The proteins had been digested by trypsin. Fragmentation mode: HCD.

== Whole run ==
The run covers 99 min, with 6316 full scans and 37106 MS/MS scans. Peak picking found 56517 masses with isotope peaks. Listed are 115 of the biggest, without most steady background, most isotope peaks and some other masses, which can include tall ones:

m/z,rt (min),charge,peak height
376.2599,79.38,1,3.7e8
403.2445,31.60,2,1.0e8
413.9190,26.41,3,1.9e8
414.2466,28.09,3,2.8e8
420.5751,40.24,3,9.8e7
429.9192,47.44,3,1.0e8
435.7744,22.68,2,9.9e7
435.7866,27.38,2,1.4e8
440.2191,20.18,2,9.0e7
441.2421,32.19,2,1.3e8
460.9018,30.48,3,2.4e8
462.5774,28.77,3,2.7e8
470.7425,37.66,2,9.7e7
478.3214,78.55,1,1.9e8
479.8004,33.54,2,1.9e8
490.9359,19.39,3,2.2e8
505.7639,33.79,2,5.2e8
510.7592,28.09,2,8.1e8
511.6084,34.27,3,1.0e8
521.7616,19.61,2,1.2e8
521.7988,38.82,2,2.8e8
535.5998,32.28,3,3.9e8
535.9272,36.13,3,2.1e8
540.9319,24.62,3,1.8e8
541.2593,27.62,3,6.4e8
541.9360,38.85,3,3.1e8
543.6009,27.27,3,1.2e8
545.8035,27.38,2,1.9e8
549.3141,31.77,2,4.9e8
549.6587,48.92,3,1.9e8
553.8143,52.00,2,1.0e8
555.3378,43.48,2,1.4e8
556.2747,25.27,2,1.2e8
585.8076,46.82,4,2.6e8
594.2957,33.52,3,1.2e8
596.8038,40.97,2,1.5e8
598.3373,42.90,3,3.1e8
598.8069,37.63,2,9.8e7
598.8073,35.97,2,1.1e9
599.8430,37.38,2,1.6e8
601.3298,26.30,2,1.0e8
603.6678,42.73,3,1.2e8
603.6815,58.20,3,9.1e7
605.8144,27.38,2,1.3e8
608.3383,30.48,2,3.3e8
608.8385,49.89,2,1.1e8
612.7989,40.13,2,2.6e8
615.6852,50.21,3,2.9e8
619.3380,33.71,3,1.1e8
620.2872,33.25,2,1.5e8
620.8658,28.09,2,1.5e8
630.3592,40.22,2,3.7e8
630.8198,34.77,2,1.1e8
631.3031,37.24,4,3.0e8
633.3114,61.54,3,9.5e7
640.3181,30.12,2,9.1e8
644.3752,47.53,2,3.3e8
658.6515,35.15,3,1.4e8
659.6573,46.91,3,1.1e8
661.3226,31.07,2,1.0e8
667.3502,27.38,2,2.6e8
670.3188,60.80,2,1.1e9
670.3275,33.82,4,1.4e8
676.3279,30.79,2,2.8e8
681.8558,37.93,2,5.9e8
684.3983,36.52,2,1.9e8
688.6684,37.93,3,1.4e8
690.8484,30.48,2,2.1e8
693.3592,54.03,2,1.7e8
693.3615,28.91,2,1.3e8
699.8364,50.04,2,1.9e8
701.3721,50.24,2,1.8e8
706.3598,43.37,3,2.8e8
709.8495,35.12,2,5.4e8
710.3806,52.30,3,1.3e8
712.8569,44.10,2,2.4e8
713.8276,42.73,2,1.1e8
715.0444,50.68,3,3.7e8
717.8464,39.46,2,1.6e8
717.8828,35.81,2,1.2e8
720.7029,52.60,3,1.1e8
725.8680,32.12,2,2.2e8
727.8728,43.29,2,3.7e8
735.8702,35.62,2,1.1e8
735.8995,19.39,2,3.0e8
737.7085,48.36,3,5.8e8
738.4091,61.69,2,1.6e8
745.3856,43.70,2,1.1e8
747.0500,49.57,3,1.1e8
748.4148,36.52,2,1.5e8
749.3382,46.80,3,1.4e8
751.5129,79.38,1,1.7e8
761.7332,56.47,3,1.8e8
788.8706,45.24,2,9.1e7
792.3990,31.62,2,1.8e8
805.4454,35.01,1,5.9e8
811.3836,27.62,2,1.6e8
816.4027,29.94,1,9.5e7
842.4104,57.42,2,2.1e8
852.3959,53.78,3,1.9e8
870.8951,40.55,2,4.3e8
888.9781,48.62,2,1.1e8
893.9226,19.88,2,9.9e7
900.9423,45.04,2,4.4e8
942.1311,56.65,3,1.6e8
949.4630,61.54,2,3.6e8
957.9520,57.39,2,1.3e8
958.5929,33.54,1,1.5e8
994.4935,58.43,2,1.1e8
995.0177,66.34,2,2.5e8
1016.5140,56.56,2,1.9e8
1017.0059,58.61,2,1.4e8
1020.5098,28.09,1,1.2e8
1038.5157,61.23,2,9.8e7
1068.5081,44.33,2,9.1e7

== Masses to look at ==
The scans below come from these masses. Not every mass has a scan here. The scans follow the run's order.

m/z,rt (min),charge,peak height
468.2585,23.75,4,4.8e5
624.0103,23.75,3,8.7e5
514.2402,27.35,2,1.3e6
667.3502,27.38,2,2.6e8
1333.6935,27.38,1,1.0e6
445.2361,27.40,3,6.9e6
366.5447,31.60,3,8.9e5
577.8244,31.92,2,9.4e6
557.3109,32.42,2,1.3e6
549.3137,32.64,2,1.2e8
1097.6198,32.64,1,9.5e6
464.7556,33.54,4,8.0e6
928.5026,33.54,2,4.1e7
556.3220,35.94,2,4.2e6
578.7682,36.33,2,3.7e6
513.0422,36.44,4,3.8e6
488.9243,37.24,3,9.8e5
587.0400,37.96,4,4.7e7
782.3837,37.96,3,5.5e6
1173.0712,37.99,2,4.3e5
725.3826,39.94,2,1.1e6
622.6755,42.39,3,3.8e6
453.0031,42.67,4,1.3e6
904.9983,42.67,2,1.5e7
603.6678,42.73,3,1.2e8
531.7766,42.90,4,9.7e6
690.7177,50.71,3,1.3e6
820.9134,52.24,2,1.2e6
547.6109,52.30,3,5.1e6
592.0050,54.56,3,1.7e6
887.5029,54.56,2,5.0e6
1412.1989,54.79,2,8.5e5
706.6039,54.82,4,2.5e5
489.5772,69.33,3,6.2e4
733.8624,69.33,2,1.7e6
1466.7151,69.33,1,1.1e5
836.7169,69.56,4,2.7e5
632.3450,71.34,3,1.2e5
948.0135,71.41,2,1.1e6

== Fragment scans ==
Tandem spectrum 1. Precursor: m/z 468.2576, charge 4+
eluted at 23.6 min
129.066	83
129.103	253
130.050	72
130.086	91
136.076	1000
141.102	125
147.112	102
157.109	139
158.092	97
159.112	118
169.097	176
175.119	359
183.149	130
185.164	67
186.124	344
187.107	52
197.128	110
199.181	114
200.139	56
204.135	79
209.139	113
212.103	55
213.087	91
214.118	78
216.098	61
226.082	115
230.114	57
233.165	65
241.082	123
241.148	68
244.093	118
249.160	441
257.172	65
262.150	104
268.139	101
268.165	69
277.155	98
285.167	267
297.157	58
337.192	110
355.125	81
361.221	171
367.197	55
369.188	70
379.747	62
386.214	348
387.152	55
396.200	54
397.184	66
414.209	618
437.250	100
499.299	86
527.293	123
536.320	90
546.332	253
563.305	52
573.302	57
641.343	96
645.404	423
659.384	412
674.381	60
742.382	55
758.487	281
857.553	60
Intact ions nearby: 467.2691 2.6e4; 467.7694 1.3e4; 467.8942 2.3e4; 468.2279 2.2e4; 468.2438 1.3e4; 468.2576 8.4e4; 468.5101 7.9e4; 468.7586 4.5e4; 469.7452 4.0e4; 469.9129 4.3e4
Best candidate: RQEINEENVIVK(+57.02)VSR 90%
Peak assignments:
414.209: b3
645.404: y5
175.119: y1
386.214: a3
758.487: y6
285.167: b2
546.332: y4
361.221: y3
157.109: y1-H2O
527.293: b4
262.150: y2
268.139: b2-NH3
158.092: y1-NH3
499.299: a4
397.184: b3-NH3
257.172: a2
379.747: y6 2+
857.553: y7
396.200: b3-H2O

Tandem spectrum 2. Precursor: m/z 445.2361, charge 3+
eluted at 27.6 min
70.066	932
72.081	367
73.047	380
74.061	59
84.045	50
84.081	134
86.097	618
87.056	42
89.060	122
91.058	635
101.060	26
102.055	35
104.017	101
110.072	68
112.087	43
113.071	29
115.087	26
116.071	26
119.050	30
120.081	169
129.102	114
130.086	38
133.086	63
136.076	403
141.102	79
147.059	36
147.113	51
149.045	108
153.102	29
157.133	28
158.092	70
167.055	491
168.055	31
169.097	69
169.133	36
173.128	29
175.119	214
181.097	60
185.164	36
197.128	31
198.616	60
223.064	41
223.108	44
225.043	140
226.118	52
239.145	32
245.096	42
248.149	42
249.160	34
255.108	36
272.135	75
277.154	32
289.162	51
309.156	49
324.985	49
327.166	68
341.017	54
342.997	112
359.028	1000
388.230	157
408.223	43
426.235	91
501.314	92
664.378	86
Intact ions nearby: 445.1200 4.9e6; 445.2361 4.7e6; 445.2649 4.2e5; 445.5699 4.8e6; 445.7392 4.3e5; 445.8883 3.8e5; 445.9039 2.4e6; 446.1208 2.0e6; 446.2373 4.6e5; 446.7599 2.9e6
Best candidate: VPAGTPM(+15.99)YLVNR 99%
Peak assignments:
70.066: P immonium
86.097: L/I immonium
136.076: Y immonium
72.081: V immonium
175.119: y1
388.230: y3
501.314: y4
426.235: b5
664.378: y5
272.135: y2-NH3
158.092: y1-NH3
327.166: PAGT internal
74.061: T immonium
226.118: PAG internal
289.162: y2
112.087: R-NH3 immonium
408.223: b5-H2O
87.056: N immonium
169.133: a2
197.128: b2

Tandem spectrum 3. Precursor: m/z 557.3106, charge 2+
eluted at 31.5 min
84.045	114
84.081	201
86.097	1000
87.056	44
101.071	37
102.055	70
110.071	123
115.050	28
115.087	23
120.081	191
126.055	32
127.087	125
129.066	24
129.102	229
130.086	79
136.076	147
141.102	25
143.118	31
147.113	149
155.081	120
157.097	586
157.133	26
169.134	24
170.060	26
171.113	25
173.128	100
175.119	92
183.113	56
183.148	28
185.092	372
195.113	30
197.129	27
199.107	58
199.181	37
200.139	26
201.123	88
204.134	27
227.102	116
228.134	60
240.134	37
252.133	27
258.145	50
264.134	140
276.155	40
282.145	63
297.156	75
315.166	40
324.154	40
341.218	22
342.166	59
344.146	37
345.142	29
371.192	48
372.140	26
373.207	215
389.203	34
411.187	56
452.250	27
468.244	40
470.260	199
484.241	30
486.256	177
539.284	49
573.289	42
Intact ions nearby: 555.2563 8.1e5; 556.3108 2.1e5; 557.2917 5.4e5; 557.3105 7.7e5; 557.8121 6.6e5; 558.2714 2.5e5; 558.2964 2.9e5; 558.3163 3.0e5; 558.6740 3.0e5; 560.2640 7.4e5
Best candidate: GGLSIISPP(+15.99)EK 45%; alternatively GGLSIISP(+15.99)PEK 30%
Peak assignments (best match):
86.097: L/I immonium
129.102: y1-H2O
84.081: K-NH3 immonium
486.256: y4
147.113: y1
84.045: E-H2O immonium
130.086: y1-NH3
297.156: b4-H2O
102.055: E immonium
228.134: b3
258.145: y2-H2O
371.192: y3-H2O
87.056: a2
573.289: y5
468.244: y4-H2O
276.155: y2
315.166: b4
389.203: y3
115.050: b2
200.139: a3

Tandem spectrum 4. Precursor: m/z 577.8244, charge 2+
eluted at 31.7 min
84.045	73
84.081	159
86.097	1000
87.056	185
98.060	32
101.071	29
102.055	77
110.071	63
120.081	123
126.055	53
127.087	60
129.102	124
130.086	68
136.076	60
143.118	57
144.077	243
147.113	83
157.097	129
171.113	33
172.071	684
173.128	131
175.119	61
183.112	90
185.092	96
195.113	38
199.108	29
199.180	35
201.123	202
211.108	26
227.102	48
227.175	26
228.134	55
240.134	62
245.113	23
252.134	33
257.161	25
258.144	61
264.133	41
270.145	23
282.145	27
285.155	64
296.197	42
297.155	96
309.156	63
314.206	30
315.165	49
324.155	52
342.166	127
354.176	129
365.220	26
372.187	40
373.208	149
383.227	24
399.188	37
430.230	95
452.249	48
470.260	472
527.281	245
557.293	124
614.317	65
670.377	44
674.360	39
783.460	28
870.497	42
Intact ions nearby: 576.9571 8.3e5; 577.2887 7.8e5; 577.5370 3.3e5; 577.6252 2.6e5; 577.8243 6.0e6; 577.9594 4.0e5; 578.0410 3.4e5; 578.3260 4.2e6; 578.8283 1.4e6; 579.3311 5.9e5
Best candidate: (+57.02)-GGLSIISPPEK 70%
Peak assignments:
86.097: L/I immonium
172.071: b2
470.260: y4
144.077: a2
201.123: LS internal
87.056: a1
84.081: K-NH3 immonium
373.208: y3
173.128: LS-CO internal
354.176: b4-H2O
157.097: SP-CO internal
129.102: y1-H2O
557.293: y5
185.092: SP internal
183.112: LS-H2O internal
147.113: y1
102.055: E immonium
84.045: E-H2O immonium
130.086: y1-NH3
285.155: b3
258.144: y2-H2O
143.118: GL-CO internal
324.155: PPE internal
227.102: PE internal
452.249: y4-H2O
670.377: y6
870.497: y8
296.197: LSI-H2O internal
264.133: SPP-H2O internal
372.187: b4
195.113: PP internal
199.180: II-CO internal
171.113: GL internal
314.206: LSI internal
199.108: PE-CO internal
783.460: y7
282.145: SPP internal
227.175: II internal
257.161: a3
383.227: y7-H2O 2+
270.145: y5-H2O 2+

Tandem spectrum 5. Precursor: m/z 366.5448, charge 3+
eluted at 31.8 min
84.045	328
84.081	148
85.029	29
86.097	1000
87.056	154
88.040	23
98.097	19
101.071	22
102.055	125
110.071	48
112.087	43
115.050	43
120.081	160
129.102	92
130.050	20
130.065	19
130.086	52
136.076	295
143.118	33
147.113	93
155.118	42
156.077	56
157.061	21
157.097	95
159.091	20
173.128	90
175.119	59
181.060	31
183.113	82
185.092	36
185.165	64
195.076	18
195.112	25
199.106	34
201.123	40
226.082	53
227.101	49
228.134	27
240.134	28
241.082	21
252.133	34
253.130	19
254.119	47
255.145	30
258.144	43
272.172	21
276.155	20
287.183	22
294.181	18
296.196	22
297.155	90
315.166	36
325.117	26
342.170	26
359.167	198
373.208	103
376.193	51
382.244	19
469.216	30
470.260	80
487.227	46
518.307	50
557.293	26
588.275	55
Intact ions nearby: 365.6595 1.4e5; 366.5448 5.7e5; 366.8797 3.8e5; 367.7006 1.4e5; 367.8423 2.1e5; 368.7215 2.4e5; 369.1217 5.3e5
Best candidate: GGLSIISPPEK 99%
Peak assignments:
86.097: L/I immonium
84.045: E-H2O immonium
87.056: a2
84.081: K-NH3 immonium
102.055: E immonium
373.208: y3
147.113: y1
129.102: y1-H2O
297.155: b4-H2O
470.260: y4
130.086: y1-NH3
258.144: y2-H2O
115.050: b2
315.166: b4
228.134: b3
557.293: y5
276.155: y2

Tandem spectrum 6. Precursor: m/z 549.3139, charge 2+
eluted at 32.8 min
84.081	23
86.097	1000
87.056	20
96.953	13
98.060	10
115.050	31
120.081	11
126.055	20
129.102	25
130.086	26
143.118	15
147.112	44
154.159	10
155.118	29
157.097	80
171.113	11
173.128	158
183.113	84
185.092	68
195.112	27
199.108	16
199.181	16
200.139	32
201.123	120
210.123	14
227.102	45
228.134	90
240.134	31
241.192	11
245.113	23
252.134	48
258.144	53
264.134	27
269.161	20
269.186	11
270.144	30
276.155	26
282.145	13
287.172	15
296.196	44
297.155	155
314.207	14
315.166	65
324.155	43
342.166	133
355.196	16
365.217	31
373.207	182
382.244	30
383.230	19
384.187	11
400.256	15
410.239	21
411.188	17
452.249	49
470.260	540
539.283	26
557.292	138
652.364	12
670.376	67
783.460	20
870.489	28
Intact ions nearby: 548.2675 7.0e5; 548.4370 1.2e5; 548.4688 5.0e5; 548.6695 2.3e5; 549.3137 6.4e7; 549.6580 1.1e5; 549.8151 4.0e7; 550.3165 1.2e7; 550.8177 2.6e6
Same neutral mass as scan 5, at another charge. Recurring here: that scan's b2, b3, b4, y1, y2, y3, y4 and y5.
Best candidate: GGLSIISPPEK 99%
Peak assignments:
86.097: L/I immonium
470.260: y4
373.207: y3
173.128: LS-CO internal
297.155: b4-H2O
557.292: y5
201.123: LS internal
228.134: b3
183.113: LS-H2O internal
157.097: SP-CO internal
185.092: SP internal
670.376: y6
315.166: b4
258.144: y2-H2O
452.249: y4-H2O
227.102: PE internal
147.112: y1
296.196: LSI-H2O internal
324.155: PPE internal
200.139: a3
115.050: b2
270.144: y5-H2O 2+
870.489: y8
195.112: PP internal
264.134: SPP-H2O internal
539.283: y5-H2O
130.086: y1-NH3
276.155: y2
129.102: y1-H2O
84.081: K-NH3 immonium
410.239: b5-H2O
783.460: y7
87.056: a2
383.230: y7-H2O 2+
411.188: SPPE internal
199.108: PE-CO internal
355.196: y3-H2O
287.172: a4
143.118: GL-CO internal
210.123: b3-H2O
314.207: LSI internal
282.145: SPP internal
652.364: y6-H2O
171.113: GL internal

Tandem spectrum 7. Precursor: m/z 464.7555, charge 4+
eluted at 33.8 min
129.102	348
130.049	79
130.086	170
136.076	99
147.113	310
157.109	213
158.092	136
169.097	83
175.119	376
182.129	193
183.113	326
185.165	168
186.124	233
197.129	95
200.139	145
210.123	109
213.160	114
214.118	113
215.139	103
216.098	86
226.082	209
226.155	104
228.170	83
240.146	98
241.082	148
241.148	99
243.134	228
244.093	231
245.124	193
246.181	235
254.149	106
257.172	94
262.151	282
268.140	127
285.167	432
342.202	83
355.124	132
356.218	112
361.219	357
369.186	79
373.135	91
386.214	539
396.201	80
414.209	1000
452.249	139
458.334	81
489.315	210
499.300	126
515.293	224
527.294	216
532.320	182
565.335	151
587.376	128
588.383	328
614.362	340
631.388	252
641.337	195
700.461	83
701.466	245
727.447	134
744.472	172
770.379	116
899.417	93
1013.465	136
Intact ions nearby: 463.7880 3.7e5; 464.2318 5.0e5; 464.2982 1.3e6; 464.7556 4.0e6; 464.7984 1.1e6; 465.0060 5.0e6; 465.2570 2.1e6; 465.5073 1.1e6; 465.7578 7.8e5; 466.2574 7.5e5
Relative to scan 1, the neutral mass is about 14.01 Da lighter. Shared peaks include scan 1's b2, b3, b4, y1, y2 and y3. Moved by the same mass: that scan's y4 to 532.320, y5 to 631.388, y6 to 744.472.
Best candidate: RQEINEENVIVK(+43.01)VSR 90%
Peak assignments:
414.209: b3
386.214: a3
285.167: b2
175.119: y1
361.219: y3
614.362: y5-NH3
262.151: y2
631.388: y5
186.124: NV-CO internal
244.093: NE internal
243.134: EI internal
515.293: y4-NH3
527.294: b4
157.109: y1-H2O
226.082: NE-H2O internal
641.337: b5
245.124: y2-NH3
532.320: y4
744.472: y6
185.165: VI-CO internal
1013.465: b8
158.092: y1-NH3
727.447: y6-NH3
355.124: NEE-H2O internal
268.140: b2-NH3
499.300: a4
770.379: b6
213.160: VI internal
214.118: NV internal
215.139: EI-CO internal
257.172: a2
899.417: b7
373.135: NEE internal
216.098: NE-CO internal
396.201: b3-H2O

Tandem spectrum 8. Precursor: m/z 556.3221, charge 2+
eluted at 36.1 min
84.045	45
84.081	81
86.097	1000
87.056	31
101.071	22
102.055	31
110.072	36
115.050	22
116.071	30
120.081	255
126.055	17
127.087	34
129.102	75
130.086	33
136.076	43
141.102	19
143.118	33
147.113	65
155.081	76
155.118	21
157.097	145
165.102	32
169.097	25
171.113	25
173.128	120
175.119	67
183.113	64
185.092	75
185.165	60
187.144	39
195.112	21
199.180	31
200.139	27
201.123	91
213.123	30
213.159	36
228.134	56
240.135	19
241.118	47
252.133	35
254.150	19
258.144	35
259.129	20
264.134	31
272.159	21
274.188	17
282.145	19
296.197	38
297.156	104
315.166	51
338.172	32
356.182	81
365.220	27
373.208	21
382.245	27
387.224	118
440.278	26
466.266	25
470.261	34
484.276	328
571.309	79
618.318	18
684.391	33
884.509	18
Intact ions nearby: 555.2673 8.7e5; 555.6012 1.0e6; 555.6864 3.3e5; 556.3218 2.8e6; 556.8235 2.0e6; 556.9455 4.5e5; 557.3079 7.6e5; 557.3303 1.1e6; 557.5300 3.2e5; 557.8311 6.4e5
Compared with scan 6, this peptide measures about 14.02 Da heavier. The peaks in common include that scan's b2, b3, b4 and y1. Moved by the same mass: that scan's y3 to 387.224, y4 to 484.276, y5 to 571.309, y6 to 684.391, y8 to 884.509.
Best candidate: GGLSIISPPE(+14.02)K 85%
Peak assignments:
86.097: L/I immonium
484.276: y4
157.097: SP-CO internal
173.128: LS-CO internal
387.224: y3
297.156: b4-H2O
201.123: LS internal
84.081: K-NH3 immonium
571.309: y5
185.092: SP internal
129.102: y1-H2O
147.113: y1
183.113: LS-H2O internal
228.134: b3
315.166: b4
241.118: PE(+14.02) internal
258.144: GLS internal
143.118: GL-CO internal
684.391: y6
130.086: y1-NH3
338.172: PPE(+14.02) internal
264.134: SPP-H2O internal
87.056: a2
213.123: PE(+14.02)-CO internal
200.139: a3
466.266: y4-H2O
171.113: GL internal
115.050: b2
195.112: PP internal
272.159: y2-H2O
240.135: GLS-H2O internal
282.145: SPP internal
884.509: y8

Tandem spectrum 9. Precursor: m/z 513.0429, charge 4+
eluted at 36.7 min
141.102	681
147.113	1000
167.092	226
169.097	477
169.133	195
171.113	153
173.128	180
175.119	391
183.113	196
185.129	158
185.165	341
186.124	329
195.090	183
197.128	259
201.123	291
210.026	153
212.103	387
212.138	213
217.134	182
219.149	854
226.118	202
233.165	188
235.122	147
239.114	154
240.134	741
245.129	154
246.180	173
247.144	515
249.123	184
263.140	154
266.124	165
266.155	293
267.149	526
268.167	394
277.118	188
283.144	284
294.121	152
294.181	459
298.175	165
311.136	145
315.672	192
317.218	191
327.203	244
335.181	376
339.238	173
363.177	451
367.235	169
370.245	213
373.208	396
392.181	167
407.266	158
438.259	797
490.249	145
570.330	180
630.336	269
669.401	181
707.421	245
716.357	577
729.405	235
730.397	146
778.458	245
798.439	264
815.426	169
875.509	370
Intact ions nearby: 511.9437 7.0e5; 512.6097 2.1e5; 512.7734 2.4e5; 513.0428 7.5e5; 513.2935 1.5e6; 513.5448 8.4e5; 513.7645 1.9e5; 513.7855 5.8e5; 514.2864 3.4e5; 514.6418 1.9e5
Best candidate: (+57.02)-AKLSSGDVFVIPAGHPVAVK 25%; alternatively AK(+57.02)LSSGDVFVIPAGHPVAVK 15%
Peak assignments (best match):
147.113: y1
438.259: y9 2+
240.134: b2-NH3
716.357: b7
363.177: PAGH internal
268.167: PVA internal
875.509: y9
778.458: y8
707.421: y7
370.245: b3
226.118: PAG internal
317.218: y3
246.180: y2
367.235: PVAV internal
815.426: b8
266.124: AGH internal

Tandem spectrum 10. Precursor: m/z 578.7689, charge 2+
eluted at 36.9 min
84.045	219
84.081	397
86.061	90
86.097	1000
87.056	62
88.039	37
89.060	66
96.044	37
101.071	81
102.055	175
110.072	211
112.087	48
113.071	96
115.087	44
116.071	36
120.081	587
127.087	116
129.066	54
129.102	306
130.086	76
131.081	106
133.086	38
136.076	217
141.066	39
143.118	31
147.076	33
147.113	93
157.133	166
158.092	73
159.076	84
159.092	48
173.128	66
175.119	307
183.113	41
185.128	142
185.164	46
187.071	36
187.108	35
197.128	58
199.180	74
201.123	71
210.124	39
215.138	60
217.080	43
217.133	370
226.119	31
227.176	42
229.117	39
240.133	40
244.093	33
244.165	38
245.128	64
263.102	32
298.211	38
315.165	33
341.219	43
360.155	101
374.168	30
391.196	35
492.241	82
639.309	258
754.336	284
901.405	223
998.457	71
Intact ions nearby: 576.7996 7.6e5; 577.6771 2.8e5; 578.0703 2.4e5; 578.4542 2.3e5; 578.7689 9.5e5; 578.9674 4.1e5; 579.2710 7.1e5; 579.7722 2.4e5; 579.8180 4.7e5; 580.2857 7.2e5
Best candidate: GTPFDFTSER 99%
Peak assignments:
120.081: F immonium
175.119: y1
754.336: y6
639.309: y5
901.405: y7
84.045: E-H2O immonium
102.055: E immonium
131.081: a2
360.155: PFD internal
159.076: b2
492.241: y4
158.092: y1-NH3
998.457: y8
112.087: R-NH3 immonium
141.066: b2-H2O
88.039: D immonium
391.196: y3
374.168: y3-NH3

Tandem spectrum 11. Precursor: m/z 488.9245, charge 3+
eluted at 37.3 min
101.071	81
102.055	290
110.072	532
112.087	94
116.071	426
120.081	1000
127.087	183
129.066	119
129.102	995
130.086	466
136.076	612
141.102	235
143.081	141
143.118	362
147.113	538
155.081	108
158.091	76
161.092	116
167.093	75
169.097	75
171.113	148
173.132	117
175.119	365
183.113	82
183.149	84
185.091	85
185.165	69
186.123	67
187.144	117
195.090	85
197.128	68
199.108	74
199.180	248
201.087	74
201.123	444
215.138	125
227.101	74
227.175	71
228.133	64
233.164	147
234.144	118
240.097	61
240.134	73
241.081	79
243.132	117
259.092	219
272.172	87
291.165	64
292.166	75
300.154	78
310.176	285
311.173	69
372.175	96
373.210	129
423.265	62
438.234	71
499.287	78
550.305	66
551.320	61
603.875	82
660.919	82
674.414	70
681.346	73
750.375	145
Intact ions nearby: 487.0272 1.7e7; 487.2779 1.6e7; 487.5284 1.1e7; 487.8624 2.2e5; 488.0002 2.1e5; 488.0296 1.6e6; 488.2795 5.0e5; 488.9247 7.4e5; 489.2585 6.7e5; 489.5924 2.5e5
Best candidate: KGIEADGIEELYK 50%; alternatively KGIEADGLEELYK 50%
Peak assignments (best match):
129.102: y1-H2O
136.076: Y immonium
147.113: y1
130.086: y1-NH3
102.055: E immonium
310.176: y2
141.102: b3-H2O 2+
372.175: IEE internal
300.154: GIE internal
499.287: b5
169.097: b2-NH3
292.166: y2-H2O
681.346: y5
186.123: b2
423.265: y3

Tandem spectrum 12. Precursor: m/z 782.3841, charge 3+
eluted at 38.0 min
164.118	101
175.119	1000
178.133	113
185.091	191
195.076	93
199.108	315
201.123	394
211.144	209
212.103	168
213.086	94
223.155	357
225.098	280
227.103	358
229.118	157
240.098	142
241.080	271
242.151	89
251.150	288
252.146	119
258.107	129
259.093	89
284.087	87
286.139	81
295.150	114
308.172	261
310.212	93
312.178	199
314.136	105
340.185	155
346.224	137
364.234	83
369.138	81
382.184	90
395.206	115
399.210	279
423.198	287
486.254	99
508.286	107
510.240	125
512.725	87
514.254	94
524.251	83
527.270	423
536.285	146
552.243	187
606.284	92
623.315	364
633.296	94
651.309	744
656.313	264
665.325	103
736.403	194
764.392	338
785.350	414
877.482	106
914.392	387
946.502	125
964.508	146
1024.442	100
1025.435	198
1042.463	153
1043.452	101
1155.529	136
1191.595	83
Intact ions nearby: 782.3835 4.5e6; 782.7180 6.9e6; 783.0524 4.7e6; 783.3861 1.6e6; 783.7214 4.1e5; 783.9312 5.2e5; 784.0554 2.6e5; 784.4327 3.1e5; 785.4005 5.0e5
Best candidate: VEDGLHIISPELQEEEQSHR 99%
Peak assignments:
175.119: y1
651.309: b6
527.270: y4
785.350: y6
201.123: a2
914.392: y7
623.315: a6
227.103: PE internal
223.155: LH-CO internal
764.392: b7
199.108: PE-CO internal
251.150: LH internal
423.198: DGLH internal
225.098: SH internal
399.210: y3
241.080: EE-H2O internal
656.313: y5
308.172: GLH internal
312.178: y2
1025.435: y8-NH3
736.403: a7
185.091: SP internal
229.118: b2
340.185: PEL internal
1042.463: y8
964.508: b9
240.098: QE-H2O internal
1155.529: y9
258.107: QE internal
510.240: y4-NH3
946.502: b9-H2O
295.150: y2-NH3
877.482: b8
314.136: SPE internal
1024.442: y8-H2O
486.254: a5
514.254: b5
633.296: b6-H2O
382.184: y3-NH3
242.151: LQ internal
259.093: EE internal
512.725: y8-H2O 2+
364.234: LHI internal
286.139: DGL internal

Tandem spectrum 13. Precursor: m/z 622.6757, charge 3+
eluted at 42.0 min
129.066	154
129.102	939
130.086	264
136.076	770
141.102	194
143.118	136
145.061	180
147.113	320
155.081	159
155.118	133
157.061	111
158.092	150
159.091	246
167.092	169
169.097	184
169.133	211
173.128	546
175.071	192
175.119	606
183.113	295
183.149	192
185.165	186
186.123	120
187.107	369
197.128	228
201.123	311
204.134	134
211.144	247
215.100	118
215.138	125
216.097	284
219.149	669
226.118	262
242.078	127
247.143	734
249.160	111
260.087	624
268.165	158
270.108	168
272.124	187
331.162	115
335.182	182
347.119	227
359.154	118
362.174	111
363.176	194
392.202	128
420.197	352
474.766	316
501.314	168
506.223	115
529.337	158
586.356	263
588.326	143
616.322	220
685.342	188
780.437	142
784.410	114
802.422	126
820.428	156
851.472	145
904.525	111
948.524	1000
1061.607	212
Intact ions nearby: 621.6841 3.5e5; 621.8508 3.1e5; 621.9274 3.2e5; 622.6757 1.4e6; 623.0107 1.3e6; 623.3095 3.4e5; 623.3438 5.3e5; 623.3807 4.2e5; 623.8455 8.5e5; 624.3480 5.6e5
Best candidate: LSSGDVFVIPAGH(+57.02)PVSVK 30%
Peak assignments:
948.524: y9
129.102: y1-H2O
260.087: SGD internal
173.128: a2
420.197: PAGH(+57.02) internal
147.113: y1
474.766: y9 2+
201.123: b2
183.113: b2-H2O
130.086: y1-NH3
226.118: PAG internal
347.119: SSGD internal
616.322: PAGH(+57.02)PV internal
1061.607: y10
272.124: GDV internal
529.337: y5
851.472: y8
780.437: y7
242.078: SGD-H2O internal
359.154: SGDV internal
362.174: DVF internal

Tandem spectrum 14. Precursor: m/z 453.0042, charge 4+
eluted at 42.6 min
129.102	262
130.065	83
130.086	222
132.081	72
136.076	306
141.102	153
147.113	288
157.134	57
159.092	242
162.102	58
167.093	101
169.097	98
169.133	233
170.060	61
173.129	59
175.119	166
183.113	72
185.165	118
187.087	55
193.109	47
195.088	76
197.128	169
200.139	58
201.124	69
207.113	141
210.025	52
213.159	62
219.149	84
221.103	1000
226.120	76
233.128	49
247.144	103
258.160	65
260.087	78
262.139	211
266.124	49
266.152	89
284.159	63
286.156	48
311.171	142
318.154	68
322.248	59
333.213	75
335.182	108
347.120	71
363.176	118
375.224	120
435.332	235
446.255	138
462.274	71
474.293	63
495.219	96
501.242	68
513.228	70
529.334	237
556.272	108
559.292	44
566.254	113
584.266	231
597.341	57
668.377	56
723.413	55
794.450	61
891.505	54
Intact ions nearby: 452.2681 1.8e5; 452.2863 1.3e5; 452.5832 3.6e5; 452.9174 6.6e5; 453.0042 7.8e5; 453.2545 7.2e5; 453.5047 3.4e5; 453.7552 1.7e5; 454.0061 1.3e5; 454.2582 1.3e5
Best candidate: LSSGDVFVIPAGHPVSVK 90%
Peak assignments:
147.113: y1
129.102: y1-H2O
529.334: y5
130.086: y1-NH3
446.255: y9 2+
333.213: y3
183.113: b2-H2O
201.124: b2
794.450: y8
173.129: a2
723.413: y7
891.505: y9

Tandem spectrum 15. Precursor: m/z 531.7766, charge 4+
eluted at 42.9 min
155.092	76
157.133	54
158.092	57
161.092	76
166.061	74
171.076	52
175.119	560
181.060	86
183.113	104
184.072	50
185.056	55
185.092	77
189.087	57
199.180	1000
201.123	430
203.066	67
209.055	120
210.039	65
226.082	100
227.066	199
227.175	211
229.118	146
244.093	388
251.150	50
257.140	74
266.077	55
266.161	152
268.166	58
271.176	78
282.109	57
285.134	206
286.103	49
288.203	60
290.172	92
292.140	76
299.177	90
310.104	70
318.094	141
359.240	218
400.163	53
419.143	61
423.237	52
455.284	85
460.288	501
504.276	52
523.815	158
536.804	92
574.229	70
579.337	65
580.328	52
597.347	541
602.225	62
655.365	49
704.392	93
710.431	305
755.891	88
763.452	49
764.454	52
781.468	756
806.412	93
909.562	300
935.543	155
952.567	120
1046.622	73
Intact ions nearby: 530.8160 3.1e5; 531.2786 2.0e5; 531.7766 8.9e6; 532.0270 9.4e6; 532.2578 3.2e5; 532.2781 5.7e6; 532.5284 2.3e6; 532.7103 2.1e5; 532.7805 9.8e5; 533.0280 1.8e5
Best candidate: unknown

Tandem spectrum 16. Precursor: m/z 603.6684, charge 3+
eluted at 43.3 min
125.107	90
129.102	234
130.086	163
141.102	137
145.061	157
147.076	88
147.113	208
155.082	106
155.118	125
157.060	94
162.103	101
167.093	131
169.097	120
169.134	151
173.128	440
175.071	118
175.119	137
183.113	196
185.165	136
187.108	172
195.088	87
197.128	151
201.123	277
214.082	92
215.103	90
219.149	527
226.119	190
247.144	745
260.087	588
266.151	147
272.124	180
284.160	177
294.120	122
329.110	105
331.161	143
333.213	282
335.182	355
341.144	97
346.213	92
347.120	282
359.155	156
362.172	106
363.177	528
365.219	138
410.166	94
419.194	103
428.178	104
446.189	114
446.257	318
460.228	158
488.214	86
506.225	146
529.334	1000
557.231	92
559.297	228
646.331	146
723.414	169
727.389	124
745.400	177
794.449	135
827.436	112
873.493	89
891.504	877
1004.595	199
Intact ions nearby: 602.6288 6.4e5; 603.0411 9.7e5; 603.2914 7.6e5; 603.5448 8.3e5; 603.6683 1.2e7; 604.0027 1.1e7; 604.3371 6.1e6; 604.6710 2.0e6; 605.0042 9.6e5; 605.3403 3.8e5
The same neutral mass as scan 14, at another charge. The peaks in common include that scan's b2, y1, y3, y5, y7, y8, y9 and y9 2+.
Best candidate: LSSGDVFVIPAGHPVSVK 90%
Peak assignments:
529.334: y5
891.504: y9
260.087: SGD internal
363.177: PAGH internal
173.128: a2
446.257: y9 2+
333.213: y3
347.120: SSGD internal
201.123: b2
129.102: y1-H2O
559.297: PAGHPV internal
147.113: y1
1004.595: y10
183.113: b2-H2O
226.119: PAG internal
272.124: GDV internal
284.160: PVS internal
723.414: y7
130.086: y1-NH3
460.228: PAGHP internal
359.155: SGDV internal
266.151: PVS-H2O internal
794.449: y8
362.172: DVF internal
419.194: GDVF internal
346.213: VFV internal
873.493: y9-H2O

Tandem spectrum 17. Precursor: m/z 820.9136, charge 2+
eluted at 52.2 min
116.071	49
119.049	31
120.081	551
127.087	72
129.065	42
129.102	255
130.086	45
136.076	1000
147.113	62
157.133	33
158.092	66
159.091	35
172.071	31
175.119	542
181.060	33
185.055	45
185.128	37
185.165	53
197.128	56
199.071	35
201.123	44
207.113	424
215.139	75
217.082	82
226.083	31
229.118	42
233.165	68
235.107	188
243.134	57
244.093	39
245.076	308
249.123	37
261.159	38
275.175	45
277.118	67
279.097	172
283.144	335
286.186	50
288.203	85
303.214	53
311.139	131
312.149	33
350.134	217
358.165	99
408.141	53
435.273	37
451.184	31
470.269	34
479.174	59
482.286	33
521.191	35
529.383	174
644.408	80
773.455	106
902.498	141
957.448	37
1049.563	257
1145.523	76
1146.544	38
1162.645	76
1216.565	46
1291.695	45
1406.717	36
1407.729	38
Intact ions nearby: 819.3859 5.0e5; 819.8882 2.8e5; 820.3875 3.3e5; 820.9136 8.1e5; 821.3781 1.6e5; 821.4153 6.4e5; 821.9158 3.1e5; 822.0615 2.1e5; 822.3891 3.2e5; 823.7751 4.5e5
Best candidate: AYDELFEEDLLKR 99%
Peak assignments:
136.076: Y immonium
120.081: F immonium
175.119: y1
207.113: a2
245.076: DE internal
1049.563: y8
350.134: b3
235.107: b2
529.383: y4
279.097: YD internal
902.498: y7
773.455: y6
217.082: DE-CO internal
644.408: y5
1162.645: y9
215.139: EL-CO internal
233.165: LF-CO internal
277.118: FE internal
158.092: y1-NH3
479.174: b4
243.134: EL internal
408.141: YDE internal
303.214: y2
286.186: y2-NH3
1291.695: y10
201.123: DL-CO internal
229.118: DL internal
261.159: LF internal
1407.729: y11 iso1
249.123: FE-CO internal
1406.717: y11
521.191: FEED internal
451.184: a4

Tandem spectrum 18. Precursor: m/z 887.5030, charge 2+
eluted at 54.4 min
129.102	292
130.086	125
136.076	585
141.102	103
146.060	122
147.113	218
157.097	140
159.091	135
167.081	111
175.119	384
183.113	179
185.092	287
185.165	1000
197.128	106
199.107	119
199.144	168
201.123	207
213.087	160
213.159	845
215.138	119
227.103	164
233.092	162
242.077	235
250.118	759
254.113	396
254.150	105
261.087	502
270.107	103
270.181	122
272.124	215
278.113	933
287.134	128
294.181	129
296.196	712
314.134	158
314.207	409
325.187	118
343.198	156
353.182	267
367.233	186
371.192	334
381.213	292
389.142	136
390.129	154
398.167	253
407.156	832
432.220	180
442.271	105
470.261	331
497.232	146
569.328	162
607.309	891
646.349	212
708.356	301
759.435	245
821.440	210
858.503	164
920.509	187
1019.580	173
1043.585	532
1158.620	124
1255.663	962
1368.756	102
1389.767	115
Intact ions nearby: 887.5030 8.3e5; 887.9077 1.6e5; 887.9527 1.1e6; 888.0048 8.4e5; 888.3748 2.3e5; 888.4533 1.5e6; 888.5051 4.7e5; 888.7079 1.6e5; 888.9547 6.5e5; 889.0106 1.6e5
Best candidate: IVTAPSSVVVLTPESFK 99%
Peak assignments:
185.165: a2
607.309: y5
213.159: b2
296.196: b3-H2O
314.207: b3
254.113: PSS-H2O internal
371.192: PSSV internal
470.261: PSSVV internal
708.356: y6
381.213: y3
129.102: y1-H2O
147.113: y1
272.124: PSS internal
821.440: y7
920.509: y8
367.233: b4-H2O
1019.580: y9
569.328: b6
314.134: PES internal
294.181: y2
130.086: y1-NH3
1389.767: y13
Apparently also in the isolation window: NYELPDGQVITIGAER [z=2] - y1 175.119, b2 278.113, b3 407.156, y4 432.220, y6 646.349, y7 759.435, y8 858.503, y10 1043.585, y12 1255.663, y13 1368.756

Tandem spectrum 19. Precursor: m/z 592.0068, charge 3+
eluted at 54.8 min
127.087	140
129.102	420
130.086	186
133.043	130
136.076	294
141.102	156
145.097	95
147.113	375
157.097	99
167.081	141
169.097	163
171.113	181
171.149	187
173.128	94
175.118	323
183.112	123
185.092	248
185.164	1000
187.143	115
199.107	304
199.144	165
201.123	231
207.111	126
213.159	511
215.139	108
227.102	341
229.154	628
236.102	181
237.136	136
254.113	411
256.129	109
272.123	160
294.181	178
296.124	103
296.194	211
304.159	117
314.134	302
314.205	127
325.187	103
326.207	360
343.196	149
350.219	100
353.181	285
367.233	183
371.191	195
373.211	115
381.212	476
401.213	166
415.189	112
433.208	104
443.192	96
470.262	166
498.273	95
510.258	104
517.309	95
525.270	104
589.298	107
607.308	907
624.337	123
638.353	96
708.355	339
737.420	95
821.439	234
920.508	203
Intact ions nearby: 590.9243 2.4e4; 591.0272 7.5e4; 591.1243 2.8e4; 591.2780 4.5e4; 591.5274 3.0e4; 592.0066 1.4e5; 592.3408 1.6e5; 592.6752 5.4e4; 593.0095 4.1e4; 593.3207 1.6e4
The same neutral mass as scan 18, at another charge and at about the same time. Shared peaks include scan 18's b3, y1, y2, y3, y5, y6, y7 and y8.
Best candidate: IVTAPSSVVVLTPESFK 99%
Peak assignments:
185.164: a2
607.308: y5
213.159: b2
381.212: y3
129.102: y1-H2O
254.113: PSS-H2O internal
147.113: y1
708.355: y6
314.134: PES internal
821.439: y7
296.194: b3-H2O
920.508: y8
371.191: PSSV internal
130.086: y1-NH3
367.233: b4-H2O
294.181: y2
470.262: PSSVV internal
272.123: PSS internal
314.205: b3
304.159: y5 2+
256.129: APS internal
589.298: y5-H2O
510.258: y4
296.124: PES-H2O internal
638.353: b7-H2O
737.420: b8-H2O

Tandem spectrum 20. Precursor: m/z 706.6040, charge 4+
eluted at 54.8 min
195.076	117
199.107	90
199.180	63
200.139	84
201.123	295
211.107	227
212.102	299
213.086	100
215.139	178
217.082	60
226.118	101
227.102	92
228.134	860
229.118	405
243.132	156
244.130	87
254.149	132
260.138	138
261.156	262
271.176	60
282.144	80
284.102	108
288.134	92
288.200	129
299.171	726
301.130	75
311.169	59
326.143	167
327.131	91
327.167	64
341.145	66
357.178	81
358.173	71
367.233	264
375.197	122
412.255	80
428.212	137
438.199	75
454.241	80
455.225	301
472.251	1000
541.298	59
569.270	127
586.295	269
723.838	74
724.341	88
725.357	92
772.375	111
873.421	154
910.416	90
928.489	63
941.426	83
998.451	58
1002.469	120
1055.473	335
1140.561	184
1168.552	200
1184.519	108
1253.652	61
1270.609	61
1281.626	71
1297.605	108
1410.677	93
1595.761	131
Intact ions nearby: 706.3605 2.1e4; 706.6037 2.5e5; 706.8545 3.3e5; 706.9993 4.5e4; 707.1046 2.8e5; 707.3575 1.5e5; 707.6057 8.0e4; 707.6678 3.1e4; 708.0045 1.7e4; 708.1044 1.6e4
Best candidate: LNALEPDNRIESEGGLIETWNPNNK 99%
Peak assignments:
472.251: y4
228.134: b2
299.171: b3
455.225: y4-NH3
212.102: NP internal
586.295: y5
261.156: y2
211.107: b2-NH3
215.139: LE-CO internal
326.143: NPN internal
243.132: LE internal
873.421: y7
260.138: TW-CO internal
428.212: y7-H2O 2+
1595.761: b15
569.270: y5-NH3
375.197: y3
1002.469: y8
772.375: y6
213.086: PD internal
725.357: PDNRIE internal
227.102: EP internal
288.134: TW internal
327.131: PDN internal
199.107: EP-CO internal
244.130: y2-NH3
200.139: a2
357.178: EGGL internal
282.144: b3-NH3
412.255: b4
454.241: y4-H2O
301.130: WN internal
358.173: y3-NH3
217.082: ES internal
271.176: a3
541.298: b5

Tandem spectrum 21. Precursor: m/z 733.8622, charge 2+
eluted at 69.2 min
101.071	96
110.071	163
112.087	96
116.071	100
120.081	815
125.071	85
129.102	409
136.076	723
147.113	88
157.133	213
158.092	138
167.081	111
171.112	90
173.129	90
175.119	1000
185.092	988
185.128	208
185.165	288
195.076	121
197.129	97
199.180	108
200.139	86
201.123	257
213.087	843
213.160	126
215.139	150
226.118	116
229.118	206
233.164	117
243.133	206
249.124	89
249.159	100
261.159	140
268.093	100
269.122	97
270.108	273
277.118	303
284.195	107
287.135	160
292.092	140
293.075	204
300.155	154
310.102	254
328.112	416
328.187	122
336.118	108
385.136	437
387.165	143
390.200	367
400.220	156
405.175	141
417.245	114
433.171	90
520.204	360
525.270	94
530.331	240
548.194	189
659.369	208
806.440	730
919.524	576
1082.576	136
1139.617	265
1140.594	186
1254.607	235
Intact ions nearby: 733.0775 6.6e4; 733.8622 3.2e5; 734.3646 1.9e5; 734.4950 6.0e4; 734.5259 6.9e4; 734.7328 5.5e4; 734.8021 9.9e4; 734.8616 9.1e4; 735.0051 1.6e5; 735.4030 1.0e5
Best candidate: DPDGYIFEILER 99%
Peak assignments:
175.119: y1
185.092: a2
213.087: b2
120.081: F immonium
806.440: y6
136.076: Y immonium
919.524: y7
385.136: b4
328.112: b3
390.200: IFE internal
520.204: a5
277.118: FE internal
270.108: PDG internal
1139.617: y9
310.102: b3-H2O
530.331: y4
659.369: y5
243.133: EI internal
548.194: b5
287.135: y2-NH3
400.220: y3-NH3
215.139: EI-CO internal
261.159: IF internal
158.092: y1-NH3
1082.576: y8
195.076: b2-H2O
233.164: IF-CO internal
417.245: y3
336.118: DGY internal
112.087: R-NH3 immonium
433.171: PDGY internal
249.124: FE-CO internal

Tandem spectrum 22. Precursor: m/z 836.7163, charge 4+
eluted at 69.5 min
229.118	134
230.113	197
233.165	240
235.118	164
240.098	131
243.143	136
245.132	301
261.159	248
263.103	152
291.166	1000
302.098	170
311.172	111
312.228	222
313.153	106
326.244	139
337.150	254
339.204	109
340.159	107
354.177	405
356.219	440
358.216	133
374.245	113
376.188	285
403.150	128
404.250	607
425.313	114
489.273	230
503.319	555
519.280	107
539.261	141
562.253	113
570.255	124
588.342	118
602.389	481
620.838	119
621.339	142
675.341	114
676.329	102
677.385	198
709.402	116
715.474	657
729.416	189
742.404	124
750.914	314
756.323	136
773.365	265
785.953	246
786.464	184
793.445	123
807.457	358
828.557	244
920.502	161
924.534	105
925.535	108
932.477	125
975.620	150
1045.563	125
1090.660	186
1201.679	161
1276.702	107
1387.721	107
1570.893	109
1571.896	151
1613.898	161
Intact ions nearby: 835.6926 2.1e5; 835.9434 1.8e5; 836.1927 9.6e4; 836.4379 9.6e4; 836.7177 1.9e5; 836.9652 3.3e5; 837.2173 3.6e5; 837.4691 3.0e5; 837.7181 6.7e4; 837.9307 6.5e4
Best candidate: LLEYK(+43.01)SKPHTIFLPQQTDADFILVVLSGK 65%; alternatively LLEYKSK(+43.01)PHTIFLPQQTDADFILVVLSGK 20%
Peak assignments (best match):
291.166: y3
715.474: y7
404.250: y4
503.319: y5
602.389: y6
356.219: b3
354.177: PQQ internal
807.457: b13 2+
750.914: b12 2+
376.188: DFI internal
261.159: IF internal
828.557: y8
233.165: IF-CO internal
489.273: DFIL internal
312.228: LVV internal
677.385: b11 2+
230.113: QT internal
1090.660: y10
302.098: DAD internal
235.118: PH internal
1613.898: b13
263.103: DF internal
975.620: y9
621.339: b10 2+ iso1
326.244: ILV internal
358.216: FLP internal
570.255: PQQTD internal
742.404: b12-NH3 2+
620.838: b10 2+
709.402: PHTIFL internal
425.313: ILVV internal
374.245: IFL internal
339.204: LPQ internal
519.280: b4
1276.702: y12

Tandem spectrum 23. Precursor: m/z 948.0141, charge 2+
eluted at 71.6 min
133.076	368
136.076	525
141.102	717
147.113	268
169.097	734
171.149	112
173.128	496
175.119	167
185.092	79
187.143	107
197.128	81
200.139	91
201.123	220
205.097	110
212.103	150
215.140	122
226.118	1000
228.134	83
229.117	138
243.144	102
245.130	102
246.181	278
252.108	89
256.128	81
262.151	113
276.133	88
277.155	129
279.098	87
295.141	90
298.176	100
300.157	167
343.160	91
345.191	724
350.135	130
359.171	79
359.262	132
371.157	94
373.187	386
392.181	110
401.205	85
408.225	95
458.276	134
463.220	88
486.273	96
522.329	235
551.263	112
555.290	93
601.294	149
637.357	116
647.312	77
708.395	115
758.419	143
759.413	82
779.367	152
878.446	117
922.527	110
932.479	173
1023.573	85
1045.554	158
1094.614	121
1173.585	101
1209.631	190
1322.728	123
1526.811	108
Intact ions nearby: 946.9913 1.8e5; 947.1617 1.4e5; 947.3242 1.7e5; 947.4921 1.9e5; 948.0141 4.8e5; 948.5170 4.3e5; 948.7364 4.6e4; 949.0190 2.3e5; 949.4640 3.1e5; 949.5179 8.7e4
Best candidate: SLPAGFLDATTLADYLVK 99%
Peak assignments:
226.118: PAG internal
136.076: Y immonium
173.128: a2
373.187: PAGF internal
246.181: y2
147.113: y1
522.329: y4
201.123: b2
1209.631: y11
300.157: LDA internal
359.262: y3
350.135: ADY internal
1322.728: y12
1094.614: y10
637.357: y5
708.395: y6
392.181: DYL internal
922.527: y8
1526.811: y14
298.176: b3
486.273: PAGFL internal
408.225: b5-H2O
555.290: b6-H2O
463.220: LADY internal
276.133: AGF internal
401.205: LDAT internal
1023.573: y9

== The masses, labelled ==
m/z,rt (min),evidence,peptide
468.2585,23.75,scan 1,RQEINEENVIVK(+57.02)VSR
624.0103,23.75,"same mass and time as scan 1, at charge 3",RQEINEENVIVK(+57.02)VSR
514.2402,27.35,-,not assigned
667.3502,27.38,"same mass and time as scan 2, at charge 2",VPAGTPM(+15.99)YLVNR
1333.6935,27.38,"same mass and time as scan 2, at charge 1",VPAGTPM(+15.99)YLVNR
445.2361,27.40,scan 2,VPAGTPM(+15.99)YLVNR
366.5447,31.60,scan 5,GGLSIISPPEK
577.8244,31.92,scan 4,(+57.02)-GGLSIISPPEK (uncertain)
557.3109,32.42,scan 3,GGLSIISPP(+15.99)EK (only a guess)
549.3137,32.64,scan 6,GGLSIISPPEK
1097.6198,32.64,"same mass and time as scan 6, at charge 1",GGLSIISPPEK
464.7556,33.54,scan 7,RQEINEENVIVK(+43.01)VSR
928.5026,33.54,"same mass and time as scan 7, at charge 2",RQEINEENVIVK(+43.01)VSR
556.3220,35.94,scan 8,GGLSIISPPE(+14.02)K
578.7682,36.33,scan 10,GTPFDFTSER
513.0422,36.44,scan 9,(+57.02)-AKLSSGDVFVIPAGHPVAVK (only a guess)
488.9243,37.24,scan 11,KGIEADGIEELYK (I or L uncertain)
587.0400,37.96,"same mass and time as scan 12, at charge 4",VEDGLHIISPELQEEEQSHR
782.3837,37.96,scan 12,VEDGLHIISPELQEEEQSHR
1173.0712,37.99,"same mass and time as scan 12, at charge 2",VEDGLHIISPELQEEEQSHR
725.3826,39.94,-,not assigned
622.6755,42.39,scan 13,LSSGDVFVIPAGH(+57.02)PVSVK (only a guess)
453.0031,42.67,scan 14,LSSGDVFVIPAGHPVSVK
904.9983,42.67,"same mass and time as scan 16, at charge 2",LSSGDVFVIPAGHPVSVK
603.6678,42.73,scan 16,LSSGDVFVIPAGHPVSVK
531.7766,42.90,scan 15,not assigned
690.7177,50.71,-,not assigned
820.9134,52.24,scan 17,AYDELFEEDLLKR
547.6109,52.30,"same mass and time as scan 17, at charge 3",AYDELFEEDLLKR
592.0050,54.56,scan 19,IVTAPSSVVVLTPESFK
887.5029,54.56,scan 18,IVTAPSSVVVLTPESFK
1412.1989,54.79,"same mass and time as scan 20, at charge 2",LNALEPDNRIESEGGLIETWNPNNK
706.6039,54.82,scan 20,LNALEPDNRIESEGGLIETWNPNNK
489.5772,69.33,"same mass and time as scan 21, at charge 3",DPDGYIFEILER
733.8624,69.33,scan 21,DPDGYIFEILER
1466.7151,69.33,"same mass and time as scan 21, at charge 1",DPDGYIFEILER
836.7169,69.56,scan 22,LLEYK(+43.01)SKPHTIFLPQQTDADFILVVLSGK (site uncertain)
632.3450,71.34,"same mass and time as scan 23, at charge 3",SLPAGFLDATTLADYLVK
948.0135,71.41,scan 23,SLPAGFLDATTLADYLVK